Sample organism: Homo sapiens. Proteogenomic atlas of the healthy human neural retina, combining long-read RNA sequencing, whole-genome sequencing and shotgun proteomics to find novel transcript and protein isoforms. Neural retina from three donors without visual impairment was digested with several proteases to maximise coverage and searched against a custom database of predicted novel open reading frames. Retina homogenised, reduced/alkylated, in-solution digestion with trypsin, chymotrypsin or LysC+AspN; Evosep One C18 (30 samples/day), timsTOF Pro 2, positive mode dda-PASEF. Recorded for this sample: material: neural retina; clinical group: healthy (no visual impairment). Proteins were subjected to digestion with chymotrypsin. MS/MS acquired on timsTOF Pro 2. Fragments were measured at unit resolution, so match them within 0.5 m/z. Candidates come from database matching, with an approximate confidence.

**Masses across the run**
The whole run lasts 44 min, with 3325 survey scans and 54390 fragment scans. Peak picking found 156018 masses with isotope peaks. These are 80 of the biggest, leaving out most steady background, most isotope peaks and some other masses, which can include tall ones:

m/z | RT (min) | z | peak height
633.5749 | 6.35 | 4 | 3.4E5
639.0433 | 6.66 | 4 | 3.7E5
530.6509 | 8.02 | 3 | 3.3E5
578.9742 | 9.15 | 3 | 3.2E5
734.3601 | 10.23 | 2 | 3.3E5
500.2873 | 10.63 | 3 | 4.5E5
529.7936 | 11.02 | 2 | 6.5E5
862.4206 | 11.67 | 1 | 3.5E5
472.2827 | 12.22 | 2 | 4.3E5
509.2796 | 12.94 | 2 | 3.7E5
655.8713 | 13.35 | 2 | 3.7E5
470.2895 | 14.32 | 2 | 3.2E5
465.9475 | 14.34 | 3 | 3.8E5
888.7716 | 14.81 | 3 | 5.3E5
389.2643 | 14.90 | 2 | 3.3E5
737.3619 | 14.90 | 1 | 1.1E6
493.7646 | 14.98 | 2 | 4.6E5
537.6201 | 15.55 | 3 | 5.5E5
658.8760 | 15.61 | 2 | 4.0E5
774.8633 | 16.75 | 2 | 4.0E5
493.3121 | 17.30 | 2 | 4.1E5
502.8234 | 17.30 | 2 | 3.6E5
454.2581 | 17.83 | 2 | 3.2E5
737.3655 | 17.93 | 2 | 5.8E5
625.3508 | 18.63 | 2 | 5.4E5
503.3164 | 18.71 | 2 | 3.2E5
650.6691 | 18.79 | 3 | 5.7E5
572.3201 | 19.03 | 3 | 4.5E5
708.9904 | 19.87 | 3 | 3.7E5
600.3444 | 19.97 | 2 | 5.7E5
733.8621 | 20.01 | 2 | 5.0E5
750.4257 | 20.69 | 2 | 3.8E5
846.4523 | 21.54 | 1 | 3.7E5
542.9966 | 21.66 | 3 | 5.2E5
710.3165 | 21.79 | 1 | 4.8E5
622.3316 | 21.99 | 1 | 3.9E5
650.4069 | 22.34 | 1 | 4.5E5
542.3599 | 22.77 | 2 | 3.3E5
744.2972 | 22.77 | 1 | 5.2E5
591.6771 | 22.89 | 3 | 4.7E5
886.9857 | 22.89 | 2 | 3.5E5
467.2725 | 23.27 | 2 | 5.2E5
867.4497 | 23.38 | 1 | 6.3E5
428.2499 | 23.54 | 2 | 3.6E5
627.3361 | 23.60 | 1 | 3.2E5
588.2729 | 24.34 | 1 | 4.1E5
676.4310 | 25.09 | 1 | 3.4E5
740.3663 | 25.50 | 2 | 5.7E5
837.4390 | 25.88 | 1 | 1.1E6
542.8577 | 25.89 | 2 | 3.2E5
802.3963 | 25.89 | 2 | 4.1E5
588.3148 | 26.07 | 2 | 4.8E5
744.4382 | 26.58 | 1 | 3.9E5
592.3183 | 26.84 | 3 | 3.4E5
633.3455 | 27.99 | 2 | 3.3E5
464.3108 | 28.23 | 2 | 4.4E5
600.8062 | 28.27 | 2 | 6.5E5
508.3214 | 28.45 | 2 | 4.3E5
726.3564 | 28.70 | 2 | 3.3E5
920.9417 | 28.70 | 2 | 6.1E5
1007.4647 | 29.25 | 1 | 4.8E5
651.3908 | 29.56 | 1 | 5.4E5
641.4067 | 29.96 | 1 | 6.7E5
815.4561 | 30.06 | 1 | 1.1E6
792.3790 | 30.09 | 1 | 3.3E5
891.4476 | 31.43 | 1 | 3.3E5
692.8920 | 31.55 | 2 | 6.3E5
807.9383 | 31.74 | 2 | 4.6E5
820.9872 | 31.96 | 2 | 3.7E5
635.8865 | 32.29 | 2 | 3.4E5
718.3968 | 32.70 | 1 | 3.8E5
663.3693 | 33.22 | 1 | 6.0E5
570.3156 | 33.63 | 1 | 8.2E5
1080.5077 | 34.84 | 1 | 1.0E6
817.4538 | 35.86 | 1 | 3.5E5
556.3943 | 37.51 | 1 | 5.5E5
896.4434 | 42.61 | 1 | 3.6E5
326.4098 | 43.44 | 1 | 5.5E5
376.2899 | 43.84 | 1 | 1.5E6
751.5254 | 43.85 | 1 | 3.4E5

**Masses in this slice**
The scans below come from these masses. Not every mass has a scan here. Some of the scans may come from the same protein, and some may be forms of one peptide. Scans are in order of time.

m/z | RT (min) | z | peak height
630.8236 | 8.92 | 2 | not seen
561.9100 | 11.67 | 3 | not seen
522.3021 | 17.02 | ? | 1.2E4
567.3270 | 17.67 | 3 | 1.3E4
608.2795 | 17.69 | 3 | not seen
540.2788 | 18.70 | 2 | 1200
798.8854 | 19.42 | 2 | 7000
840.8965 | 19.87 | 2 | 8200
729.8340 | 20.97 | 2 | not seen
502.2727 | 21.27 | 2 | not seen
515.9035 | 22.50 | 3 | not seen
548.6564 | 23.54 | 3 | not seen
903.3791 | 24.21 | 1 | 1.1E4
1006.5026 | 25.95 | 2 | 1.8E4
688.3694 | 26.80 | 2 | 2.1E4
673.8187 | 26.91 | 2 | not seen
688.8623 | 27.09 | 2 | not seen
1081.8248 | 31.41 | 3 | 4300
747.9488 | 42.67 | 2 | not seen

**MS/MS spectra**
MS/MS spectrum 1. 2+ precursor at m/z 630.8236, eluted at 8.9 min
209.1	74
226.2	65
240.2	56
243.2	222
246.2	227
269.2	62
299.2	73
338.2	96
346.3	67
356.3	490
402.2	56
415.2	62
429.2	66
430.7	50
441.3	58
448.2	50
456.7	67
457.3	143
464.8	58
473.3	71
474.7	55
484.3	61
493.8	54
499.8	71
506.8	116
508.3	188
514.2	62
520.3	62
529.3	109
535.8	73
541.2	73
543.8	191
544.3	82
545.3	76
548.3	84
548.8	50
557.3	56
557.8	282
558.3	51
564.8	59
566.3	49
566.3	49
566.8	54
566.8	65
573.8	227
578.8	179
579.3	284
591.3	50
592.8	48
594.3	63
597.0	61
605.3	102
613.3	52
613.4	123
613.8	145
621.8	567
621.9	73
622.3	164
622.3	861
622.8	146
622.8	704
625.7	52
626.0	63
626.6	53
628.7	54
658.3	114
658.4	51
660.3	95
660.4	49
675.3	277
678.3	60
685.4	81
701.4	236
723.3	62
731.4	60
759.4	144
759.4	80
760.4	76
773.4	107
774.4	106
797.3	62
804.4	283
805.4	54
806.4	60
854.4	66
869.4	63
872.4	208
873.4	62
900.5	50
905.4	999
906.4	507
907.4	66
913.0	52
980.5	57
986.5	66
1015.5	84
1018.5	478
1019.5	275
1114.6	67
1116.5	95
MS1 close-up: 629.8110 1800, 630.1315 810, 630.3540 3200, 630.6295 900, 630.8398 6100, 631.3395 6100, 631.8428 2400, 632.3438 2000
Shortlist:
#1 NKLTEDKADVQ 0.99
Source protein: Transcription intermediary factor 1-beta (TRIM28, Q13263)
Peaks accounted for:
226.2,b2-NH3
243.2,b2
246.2,y2
338.2,b3-H2O
356.3,b3
429.2,a4
457.3,b4
508.3,b9++
557.8,b10++
573.8,y10++
621.8,precursor-H2O++
658.3,y6-NH3
675.3,y6
701.4,b6
804.4,y7
805.4,y7 13C
900.5,b8
905.4,y8
906.4,y8 13C
1015.5,b9
1018.5,y9
1019.5,y9 13C
1114.6,b10

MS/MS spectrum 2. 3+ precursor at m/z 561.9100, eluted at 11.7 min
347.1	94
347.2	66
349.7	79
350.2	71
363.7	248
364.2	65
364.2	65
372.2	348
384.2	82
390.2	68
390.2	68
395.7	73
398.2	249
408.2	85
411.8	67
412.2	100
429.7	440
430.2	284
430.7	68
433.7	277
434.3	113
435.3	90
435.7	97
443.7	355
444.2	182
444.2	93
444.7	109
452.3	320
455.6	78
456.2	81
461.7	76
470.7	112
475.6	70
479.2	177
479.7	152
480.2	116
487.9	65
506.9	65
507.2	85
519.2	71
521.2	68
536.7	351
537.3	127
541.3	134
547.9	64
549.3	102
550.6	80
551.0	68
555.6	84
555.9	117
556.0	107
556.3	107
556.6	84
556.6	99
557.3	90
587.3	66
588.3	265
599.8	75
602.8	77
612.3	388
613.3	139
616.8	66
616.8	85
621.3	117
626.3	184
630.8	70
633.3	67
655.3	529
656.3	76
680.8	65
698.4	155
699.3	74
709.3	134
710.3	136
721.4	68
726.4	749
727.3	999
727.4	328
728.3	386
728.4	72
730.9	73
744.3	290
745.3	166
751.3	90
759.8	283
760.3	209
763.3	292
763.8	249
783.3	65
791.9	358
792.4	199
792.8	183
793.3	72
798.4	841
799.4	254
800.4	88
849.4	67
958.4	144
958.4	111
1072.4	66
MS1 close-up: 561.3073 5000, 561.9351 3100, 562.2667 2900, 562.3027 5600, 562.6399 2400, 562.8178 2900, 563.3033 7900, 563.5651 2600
Shortlist:
#1 TGERPNAC(cam)ADC(cam)GKTF 0.99
Source protein: Zinc finger protein 787 (ZNF787, Q6DD87)
Peaks accounted for:
363.7,b7++
434.3,y4-H2O
443.7,b8++
444.2,b4
452.3,y4
479.2,b9++
536.7,b10++
541.3,b5
555.9,precursor-H2O+++
612.3,y5
613.3,y5 13C
616.8,b11++
655.3,b6
656.3,b6 13C
710.3,y6-NH3
726.4,b7
727.3,y6
759.8,b14++
763.3,y13++
791.9,y14++
798.4,y7
799.4,y7 13C
958.4,y8
1072.4,b10

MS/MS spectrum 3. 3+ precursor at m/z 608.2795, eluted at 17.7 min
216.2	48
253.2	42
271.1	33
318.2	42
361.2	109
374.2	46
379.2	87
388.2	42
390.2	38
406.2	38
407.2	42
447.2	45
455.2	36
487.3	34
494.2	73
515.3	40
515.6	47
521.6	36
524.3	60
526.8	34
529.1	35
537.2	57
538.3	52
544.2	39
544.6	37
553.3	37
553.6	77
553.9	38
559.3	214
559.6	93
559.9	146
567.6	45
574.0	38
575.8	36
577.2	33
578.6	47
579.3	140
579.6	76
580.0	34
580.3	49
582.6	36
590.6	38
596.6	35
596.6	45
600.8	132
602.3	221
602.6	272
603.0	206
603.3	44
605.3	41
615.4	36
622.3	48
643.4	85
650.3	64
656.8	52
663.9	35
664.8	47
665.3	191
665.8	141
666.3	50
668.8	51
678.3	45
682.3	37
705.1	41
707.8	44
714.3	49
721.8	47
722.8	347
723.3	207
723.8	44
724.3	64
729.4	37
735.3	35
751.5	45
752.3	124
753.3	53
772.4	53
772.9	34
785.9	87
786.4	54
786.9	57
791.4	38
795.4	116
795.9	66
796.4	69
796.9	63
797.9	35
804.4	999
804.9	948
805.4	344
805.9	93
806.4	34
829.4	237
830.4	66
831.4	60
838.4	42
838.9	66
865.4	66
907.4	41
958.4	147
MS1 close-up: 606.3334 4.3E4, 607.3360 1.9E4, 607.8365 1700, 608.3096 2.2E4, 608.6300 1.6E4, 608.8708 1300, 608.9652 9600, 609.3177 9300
Shortlist:
#1 SKYDEELEGERPHSF 0.99
Source protein: U4/U6.U5 tri-snRNP-associated protein 1 (SART1, O43290)
Peaks accounted for:
216.2,b2
253.2,y2
361.2,b3-H2O
379.2,b3
390.2,y3
487.3,y4
494.2,b4
579.3,y14+++
600.8,y10++
602.6,precursor-H2O+++
605.3,b5-H2O
643.4,y5
665.3,y11++
722.8,y12++
752.3,b6
753.3,b6 13C
772.4,y6
785.9,b13++
795.4,y13-H2O++
804.4,y13++
829.4,y7 or b14++
865.4,b7
958.4,y8

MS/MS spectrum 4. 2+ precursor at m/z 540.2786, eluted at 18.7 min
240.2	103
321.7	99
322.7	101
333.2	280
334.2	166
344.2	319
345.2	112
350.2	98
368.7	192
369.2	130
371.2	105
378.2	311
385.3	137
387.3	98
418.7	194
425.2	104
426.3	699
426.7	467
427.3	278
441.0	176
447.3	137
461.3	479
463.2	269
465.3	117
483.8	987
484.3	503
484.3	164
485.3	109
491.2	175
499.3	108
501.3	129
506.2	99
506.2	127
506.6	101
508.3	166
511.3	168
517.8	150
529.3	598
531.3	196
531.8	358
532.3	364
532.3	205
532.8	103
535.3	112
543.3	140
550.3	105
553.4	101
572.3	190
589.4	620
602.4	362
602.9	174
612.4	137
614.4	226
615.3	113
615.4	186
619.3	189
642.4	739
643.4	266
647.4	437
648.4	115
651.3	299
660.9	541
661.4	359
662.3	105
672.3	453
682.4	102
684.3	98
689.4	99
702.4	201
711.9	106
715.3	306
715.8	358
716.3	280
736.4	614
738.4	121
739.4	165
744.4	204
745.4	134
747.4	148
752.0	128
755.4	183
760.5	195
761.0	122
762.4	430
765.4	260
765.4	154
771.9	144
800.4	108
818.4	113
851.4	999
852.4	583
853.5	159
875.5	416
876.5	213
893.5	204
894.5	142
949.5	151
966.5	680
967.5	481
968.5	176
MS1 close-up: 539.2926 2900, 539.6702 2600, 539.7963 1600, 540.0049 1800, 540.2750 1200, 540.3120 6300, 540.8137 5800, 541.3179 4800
Shortlist:
#1 LDDFQKKW 0.99
Source protein: Apolipoprotein A-I (APOA1, P02647)
Peaks accounted for:
333.2,y2
344.2,b3
426.3,y6++
461.3,y3
483.8,y7++
491.2,b4
531.3,precursor-H2O++
572.3,y4-NH3
589.4,y4
619.3,b5
736.4,y5
747.4,b6
851.4,y6
852.4,y6 13C
875.5,b7
876.5,b7 13C
949.5,y7-NH3
966.5,y7
967.5,y7 13C

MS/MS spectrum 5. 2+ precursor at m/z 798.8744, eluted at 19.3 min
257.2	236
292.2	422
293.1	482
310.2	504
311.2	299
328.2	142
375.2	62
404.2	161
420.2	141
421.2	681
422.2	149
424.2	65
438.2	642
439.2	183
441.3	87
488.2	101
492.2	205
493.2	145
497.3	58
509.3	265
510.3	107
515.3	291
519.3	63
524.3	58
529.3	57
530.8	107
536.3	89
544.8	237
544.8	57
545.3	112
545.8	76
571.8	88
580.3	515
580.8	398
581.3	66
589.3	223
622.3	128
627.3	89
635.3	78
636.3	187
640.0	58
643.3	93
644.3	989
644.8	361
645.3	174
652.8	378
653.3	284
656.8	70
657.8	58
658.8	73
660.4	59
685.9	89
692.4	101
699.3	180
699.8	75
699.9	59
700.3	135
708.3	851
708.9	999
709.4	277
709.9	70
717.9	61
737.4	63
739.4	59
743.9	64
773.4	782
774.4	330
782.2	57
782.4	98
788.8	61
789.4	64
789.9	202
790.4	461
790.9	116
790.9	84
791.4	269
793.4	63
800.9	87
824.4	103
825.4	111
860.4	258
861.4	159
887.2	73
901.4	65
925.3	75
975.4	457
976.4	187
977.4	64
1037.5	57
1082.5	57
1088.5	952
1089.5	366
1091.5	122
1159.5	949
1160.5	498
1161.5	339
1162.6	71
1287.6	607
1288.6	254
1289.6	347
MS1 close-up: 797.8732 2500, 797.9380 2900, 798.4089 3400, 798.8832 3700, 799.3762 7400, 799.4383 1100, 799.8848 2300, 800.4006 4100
Shortlist:
#1 KVDATEESDLAQQY 0.99
Source protein: Protein disulfide-isomerase (P4HB, P07237)
Peaks accounted for:
292.2,y2-H2O
293.1,y2-NH3
310.2,y2
420.2,y3-H2O
421.2,y3-NH3
422.2,y3-NH3 13C
438.2,y3
439.2,y3 13C
488.2,b9++
492.2,y4-NH3
497.3,b5-H2O
509.3,y4
510.3,y4 13C
515.3,b5
544.8,b10++
580.3,b11++
622.3,y5
627.3,b6-NH3
644.3,b6
708.3,b13++
737.4,y6
773.4,b7
774.4,b7 13C
789.9,precursor-H2O++
824.4,y7
860.4,b8
861.4,b8 13C
975.4,b9
976.4,b9 13C
1082.5,y9
1088.5,b10
1089.5,b10 13C
1159.5,b11
1160.5,b11 13C
1287.6,b12
1288.6,b12 13C

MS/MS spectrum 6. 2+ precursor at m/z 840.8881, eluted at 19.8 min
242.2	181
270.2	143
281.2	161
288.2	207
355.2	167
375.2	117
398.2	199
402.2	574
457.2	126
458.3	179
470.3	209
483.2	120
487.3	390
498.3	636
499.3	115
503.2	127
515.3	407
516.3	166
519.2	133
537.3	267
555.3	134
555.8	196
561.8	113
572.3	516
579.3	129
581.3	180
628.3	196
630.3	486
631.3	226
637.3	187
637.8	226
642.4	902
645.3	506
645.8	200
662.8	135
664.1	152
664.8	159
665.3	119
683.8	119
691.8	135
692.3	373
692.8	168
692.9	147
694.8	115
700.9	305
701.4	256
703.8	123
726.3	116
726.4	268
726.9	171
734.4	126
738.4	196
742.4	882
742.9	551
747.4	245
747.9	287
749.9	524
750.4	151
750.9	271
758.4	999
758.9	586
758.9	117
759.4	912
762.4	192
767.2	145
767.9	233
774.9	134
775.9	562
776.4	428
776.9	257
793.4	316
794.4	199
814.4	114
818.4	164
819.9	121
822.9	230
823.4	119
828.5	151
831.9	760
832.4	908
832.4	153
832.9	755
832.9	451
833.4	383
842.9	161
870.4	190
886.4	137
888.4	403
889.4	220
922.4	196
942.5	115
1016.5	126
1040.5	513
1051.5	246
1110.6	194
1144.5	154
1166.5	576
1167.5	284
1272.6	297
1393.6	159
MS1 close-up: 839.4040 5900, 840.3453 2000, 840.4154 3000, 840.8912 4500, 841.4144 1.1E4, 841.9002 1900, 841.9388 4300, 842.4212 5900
Shortlist:
#1 STVNLDEEKQQQDF 0.99
Source protein: U4/U6.U5 tri-snRNP-associated protein 1 (SART1, O43290)
Peaks accounted for:
270.2,b3-H2O
281.2,y2
288.2,b3
402.2,b4
487.3,a5
498.3,b5-NH3
499.3,b5-NH3 13C
515.3,b5
516.3,b5 13C
519.2,y4-H2O
537.3,y4
630.3,b6
631.3,b6 13C
665.3,y5
700.9,b12++
742.4,b7-NH3
758.4,b13++
776.4,y6-NH3
793.4,y6
794.4,y6 13C
831.9,precursor-H2O++
870.4,b8-H2O
888.4,b8
889.4,b8 13C
922.4,y7
1016.5,b9
1051.5,y8
1144.5,b10
1166.5,y9
1167.5,y9 13C
1272.6,b11
1393.6,y11

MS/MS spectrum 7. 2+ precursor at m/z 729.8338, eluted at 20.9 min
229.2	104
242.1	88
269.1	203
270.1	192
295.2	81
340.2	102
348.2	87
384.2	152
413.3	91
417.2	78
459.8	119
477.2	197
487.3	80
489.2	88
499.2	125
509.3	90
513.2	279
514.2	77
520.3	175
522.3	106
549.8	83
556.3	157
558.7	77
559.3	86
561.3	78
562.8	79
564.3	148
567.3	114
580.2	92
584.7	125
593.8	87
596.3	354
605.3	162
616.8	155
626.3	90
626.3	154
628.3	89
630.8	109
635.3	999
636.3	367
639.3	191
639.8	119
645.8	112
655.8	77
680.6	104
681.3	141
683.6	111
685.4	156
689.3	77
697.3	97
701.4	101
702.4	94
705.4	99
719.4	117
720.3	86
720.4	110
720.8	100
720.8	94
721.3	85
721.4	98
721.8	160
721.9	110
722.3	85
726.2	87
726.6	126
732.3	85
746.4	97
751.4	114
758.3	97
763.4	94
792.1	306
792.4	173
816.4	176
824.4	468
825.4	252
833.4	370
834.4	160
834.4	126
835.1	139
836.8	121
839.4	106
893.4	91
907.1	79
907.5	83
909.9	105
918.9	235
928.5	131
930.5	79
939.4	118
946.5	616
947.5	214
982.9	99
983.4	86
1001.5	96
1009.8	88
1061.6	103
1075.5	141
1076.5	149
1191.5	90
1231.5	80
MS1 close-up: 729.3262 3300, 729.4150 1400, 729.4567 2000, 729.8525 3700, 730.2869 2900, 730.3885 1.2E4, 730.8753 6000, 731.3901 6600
Shortlist:
#1 VEKYDPTIEDSY 0.99
Source protein: Ras-related protein Rap-1A (RAP1A, P62834) (or a close relative)
Peaks accounted for:
229.2,b2
269.1,y2
340.2,b3-NH3
384.2,y3
417.2,b7++
513.2,y4
514.2,y4 13C
520.3,b4
626.3,y5
635.3,b5
636.3,b5 13C
720.8,precursor-H2O++
732.3,b6
816.4,b7-NH3
824.4,y7
825.4,y7 13C
833.4,b7
834.4,b7 13C
928.5,b8-H2O
939.4,y8
946.5,b8
947.5,b8 13C
1075.5,b9

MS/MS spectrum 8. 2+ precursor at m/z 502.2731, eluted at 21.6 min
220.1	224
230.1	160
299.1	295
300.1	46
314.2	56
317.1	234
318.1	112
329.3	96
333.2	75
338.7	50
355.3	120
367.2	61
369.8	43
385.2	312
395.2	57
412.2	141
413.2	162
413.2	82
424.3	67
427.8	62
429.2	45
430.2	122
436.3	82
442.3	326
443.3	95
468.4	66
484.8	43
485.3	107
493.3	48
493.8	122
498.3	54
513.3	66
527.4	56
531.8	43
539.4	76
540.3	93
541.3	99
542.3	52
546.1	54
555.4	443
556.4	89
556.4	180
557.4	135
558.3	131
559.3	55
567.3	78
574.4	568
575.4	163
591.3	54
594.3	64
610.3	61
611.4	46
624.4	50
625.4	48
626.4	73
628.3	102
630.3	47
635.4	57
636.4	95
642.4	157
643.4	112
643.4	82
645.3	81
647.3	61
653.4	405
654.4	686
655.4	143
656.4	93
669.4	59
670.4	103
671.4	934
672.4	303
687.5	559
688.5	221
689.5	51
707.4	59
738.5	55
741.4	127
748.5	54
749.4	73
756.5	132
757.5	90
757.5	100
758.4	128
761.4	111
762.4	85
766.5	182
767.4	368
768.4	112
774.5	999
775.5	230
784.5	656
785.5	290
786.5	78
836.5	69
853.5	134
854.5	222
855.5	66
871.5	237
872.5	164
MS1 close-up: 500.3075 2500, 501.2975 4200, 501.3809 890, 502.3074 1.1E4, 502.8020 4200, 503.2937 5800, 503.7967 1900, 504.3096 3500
Shortlist:
#1 TQISKEAGGL 0.75
#2 SQTLKEANL 0.20
More than one sequence is compatible with the scan.
Source protein: Metabotropic glutamate receptor 7 (GRM7, Q14831), if the peptide is right
Peaks accounted for (first sequence):
230.1,b2
317.1,y4
412.2,b4-H2O
413.2,b4-NH3
430.2,b4
540.3,b5-H2O
574.4,y6
575.4,y6 13C
669.4,b6-H2O
687.5,b6
688.5,b6 13C
741.4,b7-NH3
756.5,y8-H2O
758.4,b7
774.5,y8
775.5,y8 13C
854.5,b9-H2O

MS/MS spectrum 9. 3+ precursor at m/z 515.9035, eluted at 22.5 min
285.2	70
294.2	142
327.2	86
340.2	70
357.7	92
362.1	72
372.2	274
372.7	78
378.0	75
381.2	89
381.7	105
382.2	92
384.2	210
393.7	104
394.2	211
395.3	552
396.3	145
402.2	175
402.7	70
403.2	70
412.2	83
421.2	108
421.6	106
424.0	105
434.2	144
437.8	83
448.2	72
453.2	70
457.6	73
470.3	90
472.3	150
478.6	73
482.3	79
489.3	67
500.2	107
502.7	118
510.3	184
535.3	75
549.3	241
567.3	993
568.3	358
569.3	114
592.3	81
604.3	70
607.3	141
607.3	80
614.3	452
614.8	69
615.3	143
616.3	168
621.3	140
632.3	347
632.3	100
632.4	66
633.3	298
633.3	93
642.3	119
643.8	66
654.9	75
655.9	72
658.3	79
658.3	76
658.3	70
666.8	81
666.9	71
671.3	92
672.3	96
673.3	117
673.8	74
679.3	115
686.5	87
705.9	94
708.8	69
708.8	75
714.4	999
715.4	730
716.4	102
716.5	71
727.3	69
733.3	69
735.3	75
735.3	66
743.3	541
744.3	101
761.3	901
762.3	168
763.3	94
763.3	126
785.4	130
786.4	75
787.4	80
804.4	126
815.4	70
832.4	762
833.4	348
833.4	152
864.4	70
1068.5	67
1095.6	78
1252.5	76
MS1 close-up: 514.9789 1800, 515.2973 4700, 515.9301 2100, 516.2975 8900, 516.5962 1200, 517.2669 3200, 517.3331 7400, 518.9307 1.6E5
Shortlist:
#1 ETRMNEAFGDTKF 0.99
Source protein: Transcription intermediary factor 1-beta (TRIM28, Q13263)
Peaks accounted for:
294.2,y2
357.7,y6++
372.2,b6-H2O++
381.2,b6++
395.3,y3
396.3,y3 13C
457.6,y8++
500.2,b4-H2O
510.3,y4
549.3,y5-H2O
567.3,y5
568.3,y5 13C
604.3,a5
614.3,b5-H2O
632.3,b5
658.3,y11++
708.8,y12++
714.4,y6
743.3,b6-H2O
744.3,b6-H2O 13C
761.3,b6
762.3,b6 13C
785.4,y7
786.4,y7 13C
815.4,b7-NH3
832.4,b7
833.4,b7 13C
1252.5,b11

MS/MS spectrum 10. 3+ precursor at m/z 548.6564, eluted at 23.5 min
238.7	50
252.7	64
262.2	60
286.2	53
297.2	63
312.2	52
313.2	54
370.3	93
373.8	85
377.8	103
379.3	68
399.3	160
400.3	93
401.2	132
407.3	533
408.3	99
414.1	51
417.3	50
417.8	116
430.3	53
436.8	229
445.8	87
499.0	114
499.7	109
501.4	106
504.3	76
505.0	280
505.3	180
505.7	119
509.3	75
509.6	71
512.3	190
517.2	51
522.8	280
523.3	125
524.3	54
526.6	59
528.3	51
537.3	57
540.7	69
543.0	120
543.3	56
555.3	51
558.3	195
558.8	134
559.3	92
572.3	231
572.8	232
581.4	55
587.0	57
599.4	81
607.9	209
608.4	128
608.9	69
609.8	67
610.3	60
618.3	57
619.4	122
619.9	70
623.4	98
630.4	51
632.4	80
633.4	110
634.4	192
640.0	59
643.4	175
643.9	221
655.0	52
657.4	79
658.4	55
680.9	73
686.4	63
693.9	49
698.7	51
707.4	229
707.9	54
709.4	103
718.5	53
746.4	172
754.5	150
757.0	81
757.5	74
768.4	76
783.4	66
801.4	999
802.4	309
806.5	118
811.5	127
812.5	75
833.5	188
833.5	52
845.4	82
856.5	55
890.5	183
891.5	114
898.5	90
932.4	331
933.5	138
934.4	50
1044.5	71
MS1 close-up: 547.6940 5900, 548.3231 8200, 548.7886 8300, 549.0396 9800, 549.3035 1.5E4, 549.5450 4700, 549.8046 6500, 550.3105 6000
Shortlist:
#1 RLHPELSGPGVAAKVL 0.99
Source protein: Zinc finger protein 787 (ZNF787, Q6DD87)
Peaks accounted for:
373.8,b6++
377.8,y8++
379.3,a3
407.3,b3
408.3,b3 13C
430.3,y4
436.8,b8-H2O++
445.8,b8++
501.4,y5
504.3,b4
522.8,b10++
572.3,b11++
607.9,b12++
619.4,y13++
633.4,b5
634.4,b13-H2O++
643.4,b13++
657.4,y7
707.4,b14++
746.4,b6
754.5,y8
757.0,b15++
811.5,y9
812.5,y9 13C
833.5,b7
890.5,b8
891.5,b8 13C
898.5,y10
1044.5,b10

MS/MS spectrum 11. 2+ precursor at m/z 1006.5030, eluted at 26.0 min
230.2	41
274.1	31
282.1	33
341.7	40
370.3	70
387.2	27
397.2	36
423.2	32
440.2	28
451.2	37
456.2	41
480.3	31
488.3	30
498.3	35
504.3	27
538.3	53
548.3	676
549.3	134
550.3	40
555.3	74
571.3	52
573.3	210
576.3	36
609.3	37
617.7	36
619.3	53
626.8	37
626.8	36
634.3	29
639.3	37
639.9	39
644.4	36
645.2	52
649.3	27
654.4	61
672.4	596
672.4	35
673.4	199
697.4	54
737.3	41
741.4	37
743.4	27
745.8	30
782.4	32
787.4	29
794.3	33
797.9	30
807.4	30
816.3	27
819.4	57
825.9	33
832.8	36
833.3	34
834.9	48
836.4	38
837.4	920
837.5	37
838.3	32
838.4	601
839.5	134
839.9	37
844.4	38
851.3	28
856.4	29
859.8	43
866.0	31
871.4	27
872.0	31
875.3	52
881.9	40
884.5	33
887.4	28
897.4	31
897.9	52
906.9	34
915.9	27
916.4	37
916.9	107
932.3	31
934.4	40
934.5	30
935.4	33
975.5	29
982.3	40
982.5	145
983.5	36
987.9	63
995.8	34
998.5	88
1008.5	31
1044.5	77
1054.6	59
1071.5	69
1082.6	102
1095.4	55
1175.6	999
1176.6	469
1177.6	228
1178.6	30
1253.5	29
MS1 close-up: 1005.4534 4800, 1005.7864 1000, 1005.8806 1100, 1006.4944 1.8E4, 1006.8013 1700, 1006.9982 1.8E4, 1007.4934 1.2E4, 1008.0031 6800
Shortlist: unknown

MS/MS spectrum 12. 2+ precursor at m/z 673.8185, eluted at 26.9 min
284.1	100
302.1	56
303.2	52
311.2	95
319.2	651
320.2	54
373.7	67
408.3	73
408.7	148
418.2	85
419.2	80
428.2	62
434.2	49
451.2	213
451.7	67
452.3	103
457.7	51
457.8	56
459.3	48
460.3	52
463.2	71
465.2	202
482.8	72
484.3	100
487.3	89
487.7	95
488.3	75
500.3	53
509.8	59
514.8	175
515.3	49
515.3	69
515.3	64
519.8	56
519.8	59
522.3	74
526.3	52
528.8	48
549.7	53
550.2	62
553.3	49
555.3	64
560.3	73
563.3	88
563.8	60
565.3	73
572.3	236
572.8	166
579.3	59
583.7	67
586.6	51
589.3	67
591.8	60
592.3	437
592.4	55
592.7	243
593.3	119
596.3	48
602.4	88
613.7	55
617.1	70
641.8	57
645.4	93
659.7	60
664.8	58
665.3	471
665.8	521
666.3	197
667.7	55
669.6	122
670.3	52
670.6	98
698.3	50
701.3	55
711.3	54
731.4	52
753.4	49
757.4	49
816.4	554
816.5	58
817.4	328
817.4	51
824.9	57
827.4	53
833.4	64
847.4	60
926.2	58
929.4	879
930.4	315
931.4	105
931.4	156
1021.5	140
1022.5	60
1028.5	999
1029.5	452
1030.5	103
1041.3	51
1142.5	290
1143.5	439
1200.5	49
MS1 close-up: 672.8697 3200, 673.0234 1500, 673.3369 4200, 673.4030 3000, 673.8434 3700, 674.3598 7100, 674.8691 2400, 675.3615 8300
Shortlist:
#1 TAGREADDIVNW 0.99
Source protein: Protein disulfide-isomerase (P4HB, P07237)
Peaks accounted for:
302.1,y2-NH3
319.2,y2
408.7,b8++
418.2,y3
465.2,b9++
487.3,a5
514.8,b10++
515.3,b5
701.3,b7
816.4,b8
929.4,b9
930.4,b9 13C
1028.5,b10
1029.5,b10 13C
1142.5,b11

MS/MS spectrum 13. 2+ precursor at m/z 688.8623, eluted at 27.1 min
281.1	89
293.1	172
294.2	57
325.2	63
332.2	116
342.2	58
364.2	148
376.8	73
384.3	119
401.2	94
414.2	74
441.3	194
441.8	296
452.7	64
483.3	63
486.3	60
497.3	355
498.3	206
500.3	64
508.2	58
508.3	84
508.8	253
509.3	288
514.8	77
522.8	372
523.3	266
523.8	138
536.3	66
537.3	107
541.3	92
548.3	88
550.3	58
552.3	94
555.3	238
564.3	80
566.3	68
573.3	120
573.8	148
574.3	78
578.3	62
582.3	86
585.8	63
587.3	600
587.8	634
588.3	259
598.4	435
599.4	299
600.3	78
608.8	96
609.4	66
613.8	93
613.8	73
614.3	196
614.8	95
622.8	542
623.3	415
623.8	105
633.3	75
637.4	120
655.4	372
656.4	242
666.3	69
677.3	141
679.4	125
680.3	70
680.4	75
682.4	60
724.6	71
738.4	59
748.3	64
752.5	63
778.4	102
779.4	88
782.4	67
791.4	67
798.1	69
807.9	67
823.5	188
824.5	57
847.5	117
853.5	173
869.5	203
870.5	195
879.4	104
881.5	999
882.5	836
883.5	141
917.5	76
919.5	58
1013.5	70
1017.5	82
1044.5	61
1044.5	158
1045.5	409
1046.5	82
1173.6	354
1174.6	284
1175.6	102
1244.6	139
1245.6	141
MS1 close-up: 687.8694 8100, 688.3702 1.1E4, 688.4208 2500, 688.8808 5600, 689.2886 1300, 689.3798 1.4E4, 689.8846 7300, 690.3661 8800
Shortlist:
#1 ARGVLTGPEYEAL via the M+1 peak 0.99
Source protein: Nucleolar protein 3 (NOL3, O60936)
Peaks accounted for:
332.2,y3
384.3,b4
497.3,b5
522.8,b10++
587.3,b11++
598.4,b6
622.8,b12++
637.4,b7-H2O
655.4,b7
679.4,precursor-H2O++
752.5,b8
778.4,y7
853.5,a9
879.4,y8
881.5,b9
1044.5,b10
1173.6,b11
1174.6,b11 13C
1244.6,b12

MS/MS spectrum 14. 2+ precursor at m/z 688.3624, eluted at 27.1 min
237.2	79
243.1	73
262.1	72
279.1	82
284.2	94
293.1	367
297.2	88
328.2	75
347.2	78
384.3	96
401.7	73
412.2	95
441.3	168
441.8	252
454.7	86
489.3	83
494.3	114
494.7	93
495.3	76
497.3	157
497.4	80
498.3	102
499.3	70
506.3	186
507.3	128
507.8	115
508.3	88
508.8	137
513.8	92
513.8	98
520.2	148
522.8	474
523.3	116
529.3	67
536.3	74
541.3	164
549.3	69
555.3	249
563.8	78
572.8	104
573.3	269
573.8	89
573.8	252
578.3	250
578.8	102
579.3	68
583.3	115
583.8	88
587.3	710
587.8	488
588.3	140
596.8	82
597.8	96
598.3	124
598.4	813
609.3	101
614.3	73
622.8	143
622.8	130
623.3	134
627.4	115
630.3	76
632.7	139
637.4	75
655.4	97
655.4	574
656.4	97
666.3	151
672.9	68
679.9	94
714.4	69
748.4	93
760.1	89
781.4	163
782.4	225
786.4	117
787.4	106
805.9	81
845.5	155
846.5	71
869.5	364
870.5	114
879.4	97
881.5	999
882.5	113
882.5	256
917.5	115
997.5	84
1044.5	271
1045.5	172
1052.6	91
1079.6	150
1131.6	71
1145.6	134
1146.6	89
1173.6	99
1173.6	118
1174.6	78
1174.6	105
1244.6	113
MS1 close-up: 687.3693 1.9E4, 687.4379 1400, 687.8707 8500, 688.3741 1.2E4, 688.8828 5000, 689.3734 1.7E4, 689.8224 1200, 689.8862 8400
Shortlist:
#1 ARGVLTGPEYEAL 0.99
Source protein: Nucleolar protein 3 (NOL3, O60936)
Peaks accounted for:
328.2,b7++
384.3,b4
495.3,y4
497.3,b5
522.8,b10++
587.3,b11++
598.4,b6
637.4,b7-H2O
655.4,b7
656.4,b7 13C
879.4,y8
881.5,b9
882.5,b9 13C
1044.5,b10
1045.5,b10 13C
1173.6,b11
1174.6,b11 13C
1244.6,b12

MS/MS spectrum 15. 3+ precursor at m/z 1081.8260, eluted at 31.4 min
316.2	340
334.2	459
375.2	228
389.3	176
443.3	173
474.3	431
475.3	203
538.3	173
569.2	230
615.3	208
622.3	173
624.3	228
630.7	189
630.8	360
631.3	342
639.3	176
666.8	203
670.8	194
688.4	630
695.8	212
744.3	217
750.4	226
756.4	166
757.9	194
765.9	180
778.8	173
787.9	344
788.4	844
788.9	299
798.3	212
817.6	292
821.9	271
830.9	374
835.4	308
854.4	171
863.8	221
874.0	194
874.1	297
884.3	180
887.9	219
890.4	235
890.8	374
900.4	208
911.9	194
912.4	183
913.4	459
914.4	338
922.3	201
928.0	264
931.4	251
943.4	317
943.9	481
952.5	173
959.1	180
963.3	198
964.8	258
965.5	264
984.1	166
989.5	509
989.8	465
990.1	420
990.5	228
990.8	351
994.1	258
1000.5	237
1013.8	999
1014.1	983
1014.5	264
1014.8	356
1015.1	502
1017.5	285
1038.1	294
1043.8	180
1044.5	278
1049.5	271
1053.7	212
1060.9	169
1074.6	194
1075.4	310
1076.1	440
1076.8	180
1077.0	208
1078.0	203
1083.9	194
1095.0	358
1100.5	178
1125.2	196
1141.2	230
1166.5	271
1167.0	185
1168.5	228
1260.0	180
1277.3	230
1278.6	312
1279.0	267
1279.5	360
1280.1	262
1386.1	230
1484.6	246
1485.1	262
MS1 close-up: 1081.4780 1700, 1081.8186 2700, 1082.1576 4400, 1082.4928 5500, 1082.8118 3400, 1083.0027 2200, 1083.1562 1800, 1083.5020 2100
Shortlist:
#1 NYPVPVRDDGNMPDVPSHPQDPQGPSLEW 0.90
Source protein: NADH dehydrogenase [ubiquinone] 1 alpha subcomplex subunit 3 (NDUFA3, O95167)
Peaks accounted for:
334.2,y2
375.2,b3
474.3,b4
631.3,y5
688.4,y6
695.8,y12++
787.9,y14++
835.4,b15++
913.4,y8
914.4,y8 13C
943.4,y17++
989.5,y27+++
1013.8,b28+++
1044.5,b19++
1076.1,precursor-H2O+++
1095.0,y20++
1166.5,b21++
1278.6,b23++

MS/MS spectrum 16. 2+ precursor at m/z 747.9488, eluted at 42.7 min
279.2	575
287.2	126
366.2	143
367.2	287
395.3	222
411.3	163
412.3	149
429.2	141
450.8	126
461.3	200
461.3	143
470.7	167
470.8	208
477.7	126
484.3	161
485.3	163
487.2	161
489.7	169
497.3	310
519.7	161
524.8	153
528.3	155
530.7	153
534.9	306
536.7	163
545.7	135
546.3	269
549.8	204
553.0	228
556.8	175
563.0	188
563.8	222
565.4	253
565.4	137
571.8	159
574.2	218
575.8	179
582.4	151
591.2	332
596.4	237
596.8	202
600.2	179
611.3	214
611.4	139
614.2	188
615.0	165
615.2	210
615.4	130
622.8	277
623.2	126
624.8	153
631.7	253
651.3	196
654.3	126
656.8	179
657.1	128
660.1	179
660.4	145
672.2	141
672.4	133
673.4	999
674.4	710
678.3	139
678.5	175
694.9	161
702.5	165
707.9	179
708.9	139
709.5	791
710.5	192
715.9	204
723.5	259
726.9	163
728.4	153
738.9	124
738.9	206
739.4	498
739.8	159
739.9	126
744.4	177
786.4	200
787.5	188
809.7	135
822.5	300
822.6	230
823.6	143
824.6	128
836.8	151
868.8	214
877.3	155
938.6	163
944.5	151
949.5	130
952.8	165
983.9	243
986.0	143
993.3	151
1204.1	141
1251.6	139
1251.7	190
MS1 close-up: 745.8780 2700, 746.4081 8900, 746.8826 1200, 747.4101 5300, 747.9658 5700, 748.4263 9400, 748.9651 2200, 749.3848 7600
Shortlist:
#1 VVGGLAVILPPLSPY 0.90
Source protein: NADH dehydrogenase [ubiquinone] 1 alpha subcomplex subunit 3 (NDUFA3, O95167)
Peaks accounted for:
279.2,y2
366.2,y3
461.3,y4-H2O
497.3,b6
596.4,b7
673.4,y6
709.5,b8
710.5,b8 13C
739.4,precursor-H2O++
786.4,y7
822.5,b9

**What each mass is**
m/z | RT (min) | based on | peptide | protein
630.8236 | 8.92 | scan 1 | NKLTEDKADVQ | TRIM28
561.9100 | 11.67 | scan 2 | TGERPNAC(cam)ADC(cam)GKTF | ZNF787
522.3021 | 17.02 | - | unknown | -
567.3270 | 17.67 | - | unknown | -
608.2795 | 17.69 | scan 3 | SKYDEELEGERPHSF | SART1
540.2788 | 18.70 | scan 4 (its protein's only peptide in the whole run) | LDDFQKKW | APOA1 (rests on one peptide)
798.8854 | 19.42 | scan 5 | KVDATEESDLAQQY | P4HB
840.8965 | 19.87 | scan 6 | STVNLDEEKQQQDF | SART1
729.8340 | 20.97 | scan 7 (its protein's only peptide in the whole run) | VEKYDPTIEDSY | RAP1A (or a close relative) (rests on one peptide)
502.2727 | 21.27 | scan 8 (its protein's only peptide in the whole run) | TQISKEAGGL (uncertain) | GRM7, if the peptide is right (rests on one peptide)
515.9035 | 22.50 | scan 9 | ETRMNEAFGDTKF | TRIM28
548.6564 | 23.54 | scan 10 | RLHPELSGPGVAAKVL | ZNF787
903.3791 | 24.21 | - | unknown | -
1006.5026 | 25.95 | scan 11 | unknown | -
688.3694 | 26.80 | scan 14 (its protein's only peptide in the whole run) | ARGVLTGPEYEAL | NOL3 (rests on one peptide)
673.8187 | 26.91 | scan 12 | TAGREADDIVNW | P4HB
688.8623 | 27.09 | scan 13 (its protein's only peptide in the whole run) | ARGVLTGPEYEAL via the M+1 peak | NOL3 (rests on one peptide)
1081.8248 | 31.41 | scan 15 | NYPVPVRDDGNMPDVPSHPQDPQGPSLEW | NDUFA3
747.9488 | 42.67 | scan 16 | VVGGLAVILPPLSPY | NDUFA3

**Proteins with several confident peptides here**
- Scans 1 and 9: 2 peptides of Transcription intermediary factor 1-beta (TRIM28, Q13263). These scans cover residues 773-783 and 793-805 of its 835 residues.
- Scans 2 and 10: 2 peptides of Zinc finger protein 787 (ZNF787, Q6DD87). These scans cover residues 89-103 and 198-213 of its 382 residues.
- Scans 3 and 6: 2 peptides of U4/U6.U5 tri-snRNP-associated protein 1 (SART1, O43290). These scans cover residues 335-349 and 607-620 of its 800 residues.
- Scans 5 and 12: 2 peptides of Protein disulfide-isomerase (P4HB, P07237). These scans cover residues 81-94 and 117-128 of its 508 residues.
- Scans 15 and 16: 2 peptides of NADH dehydrogenase [ubiquinone] 1 alpha subcomplex subunit 3 (NDUFA3, O95167). These scans cover residues 24-38 and 52-80 of its 84 residues.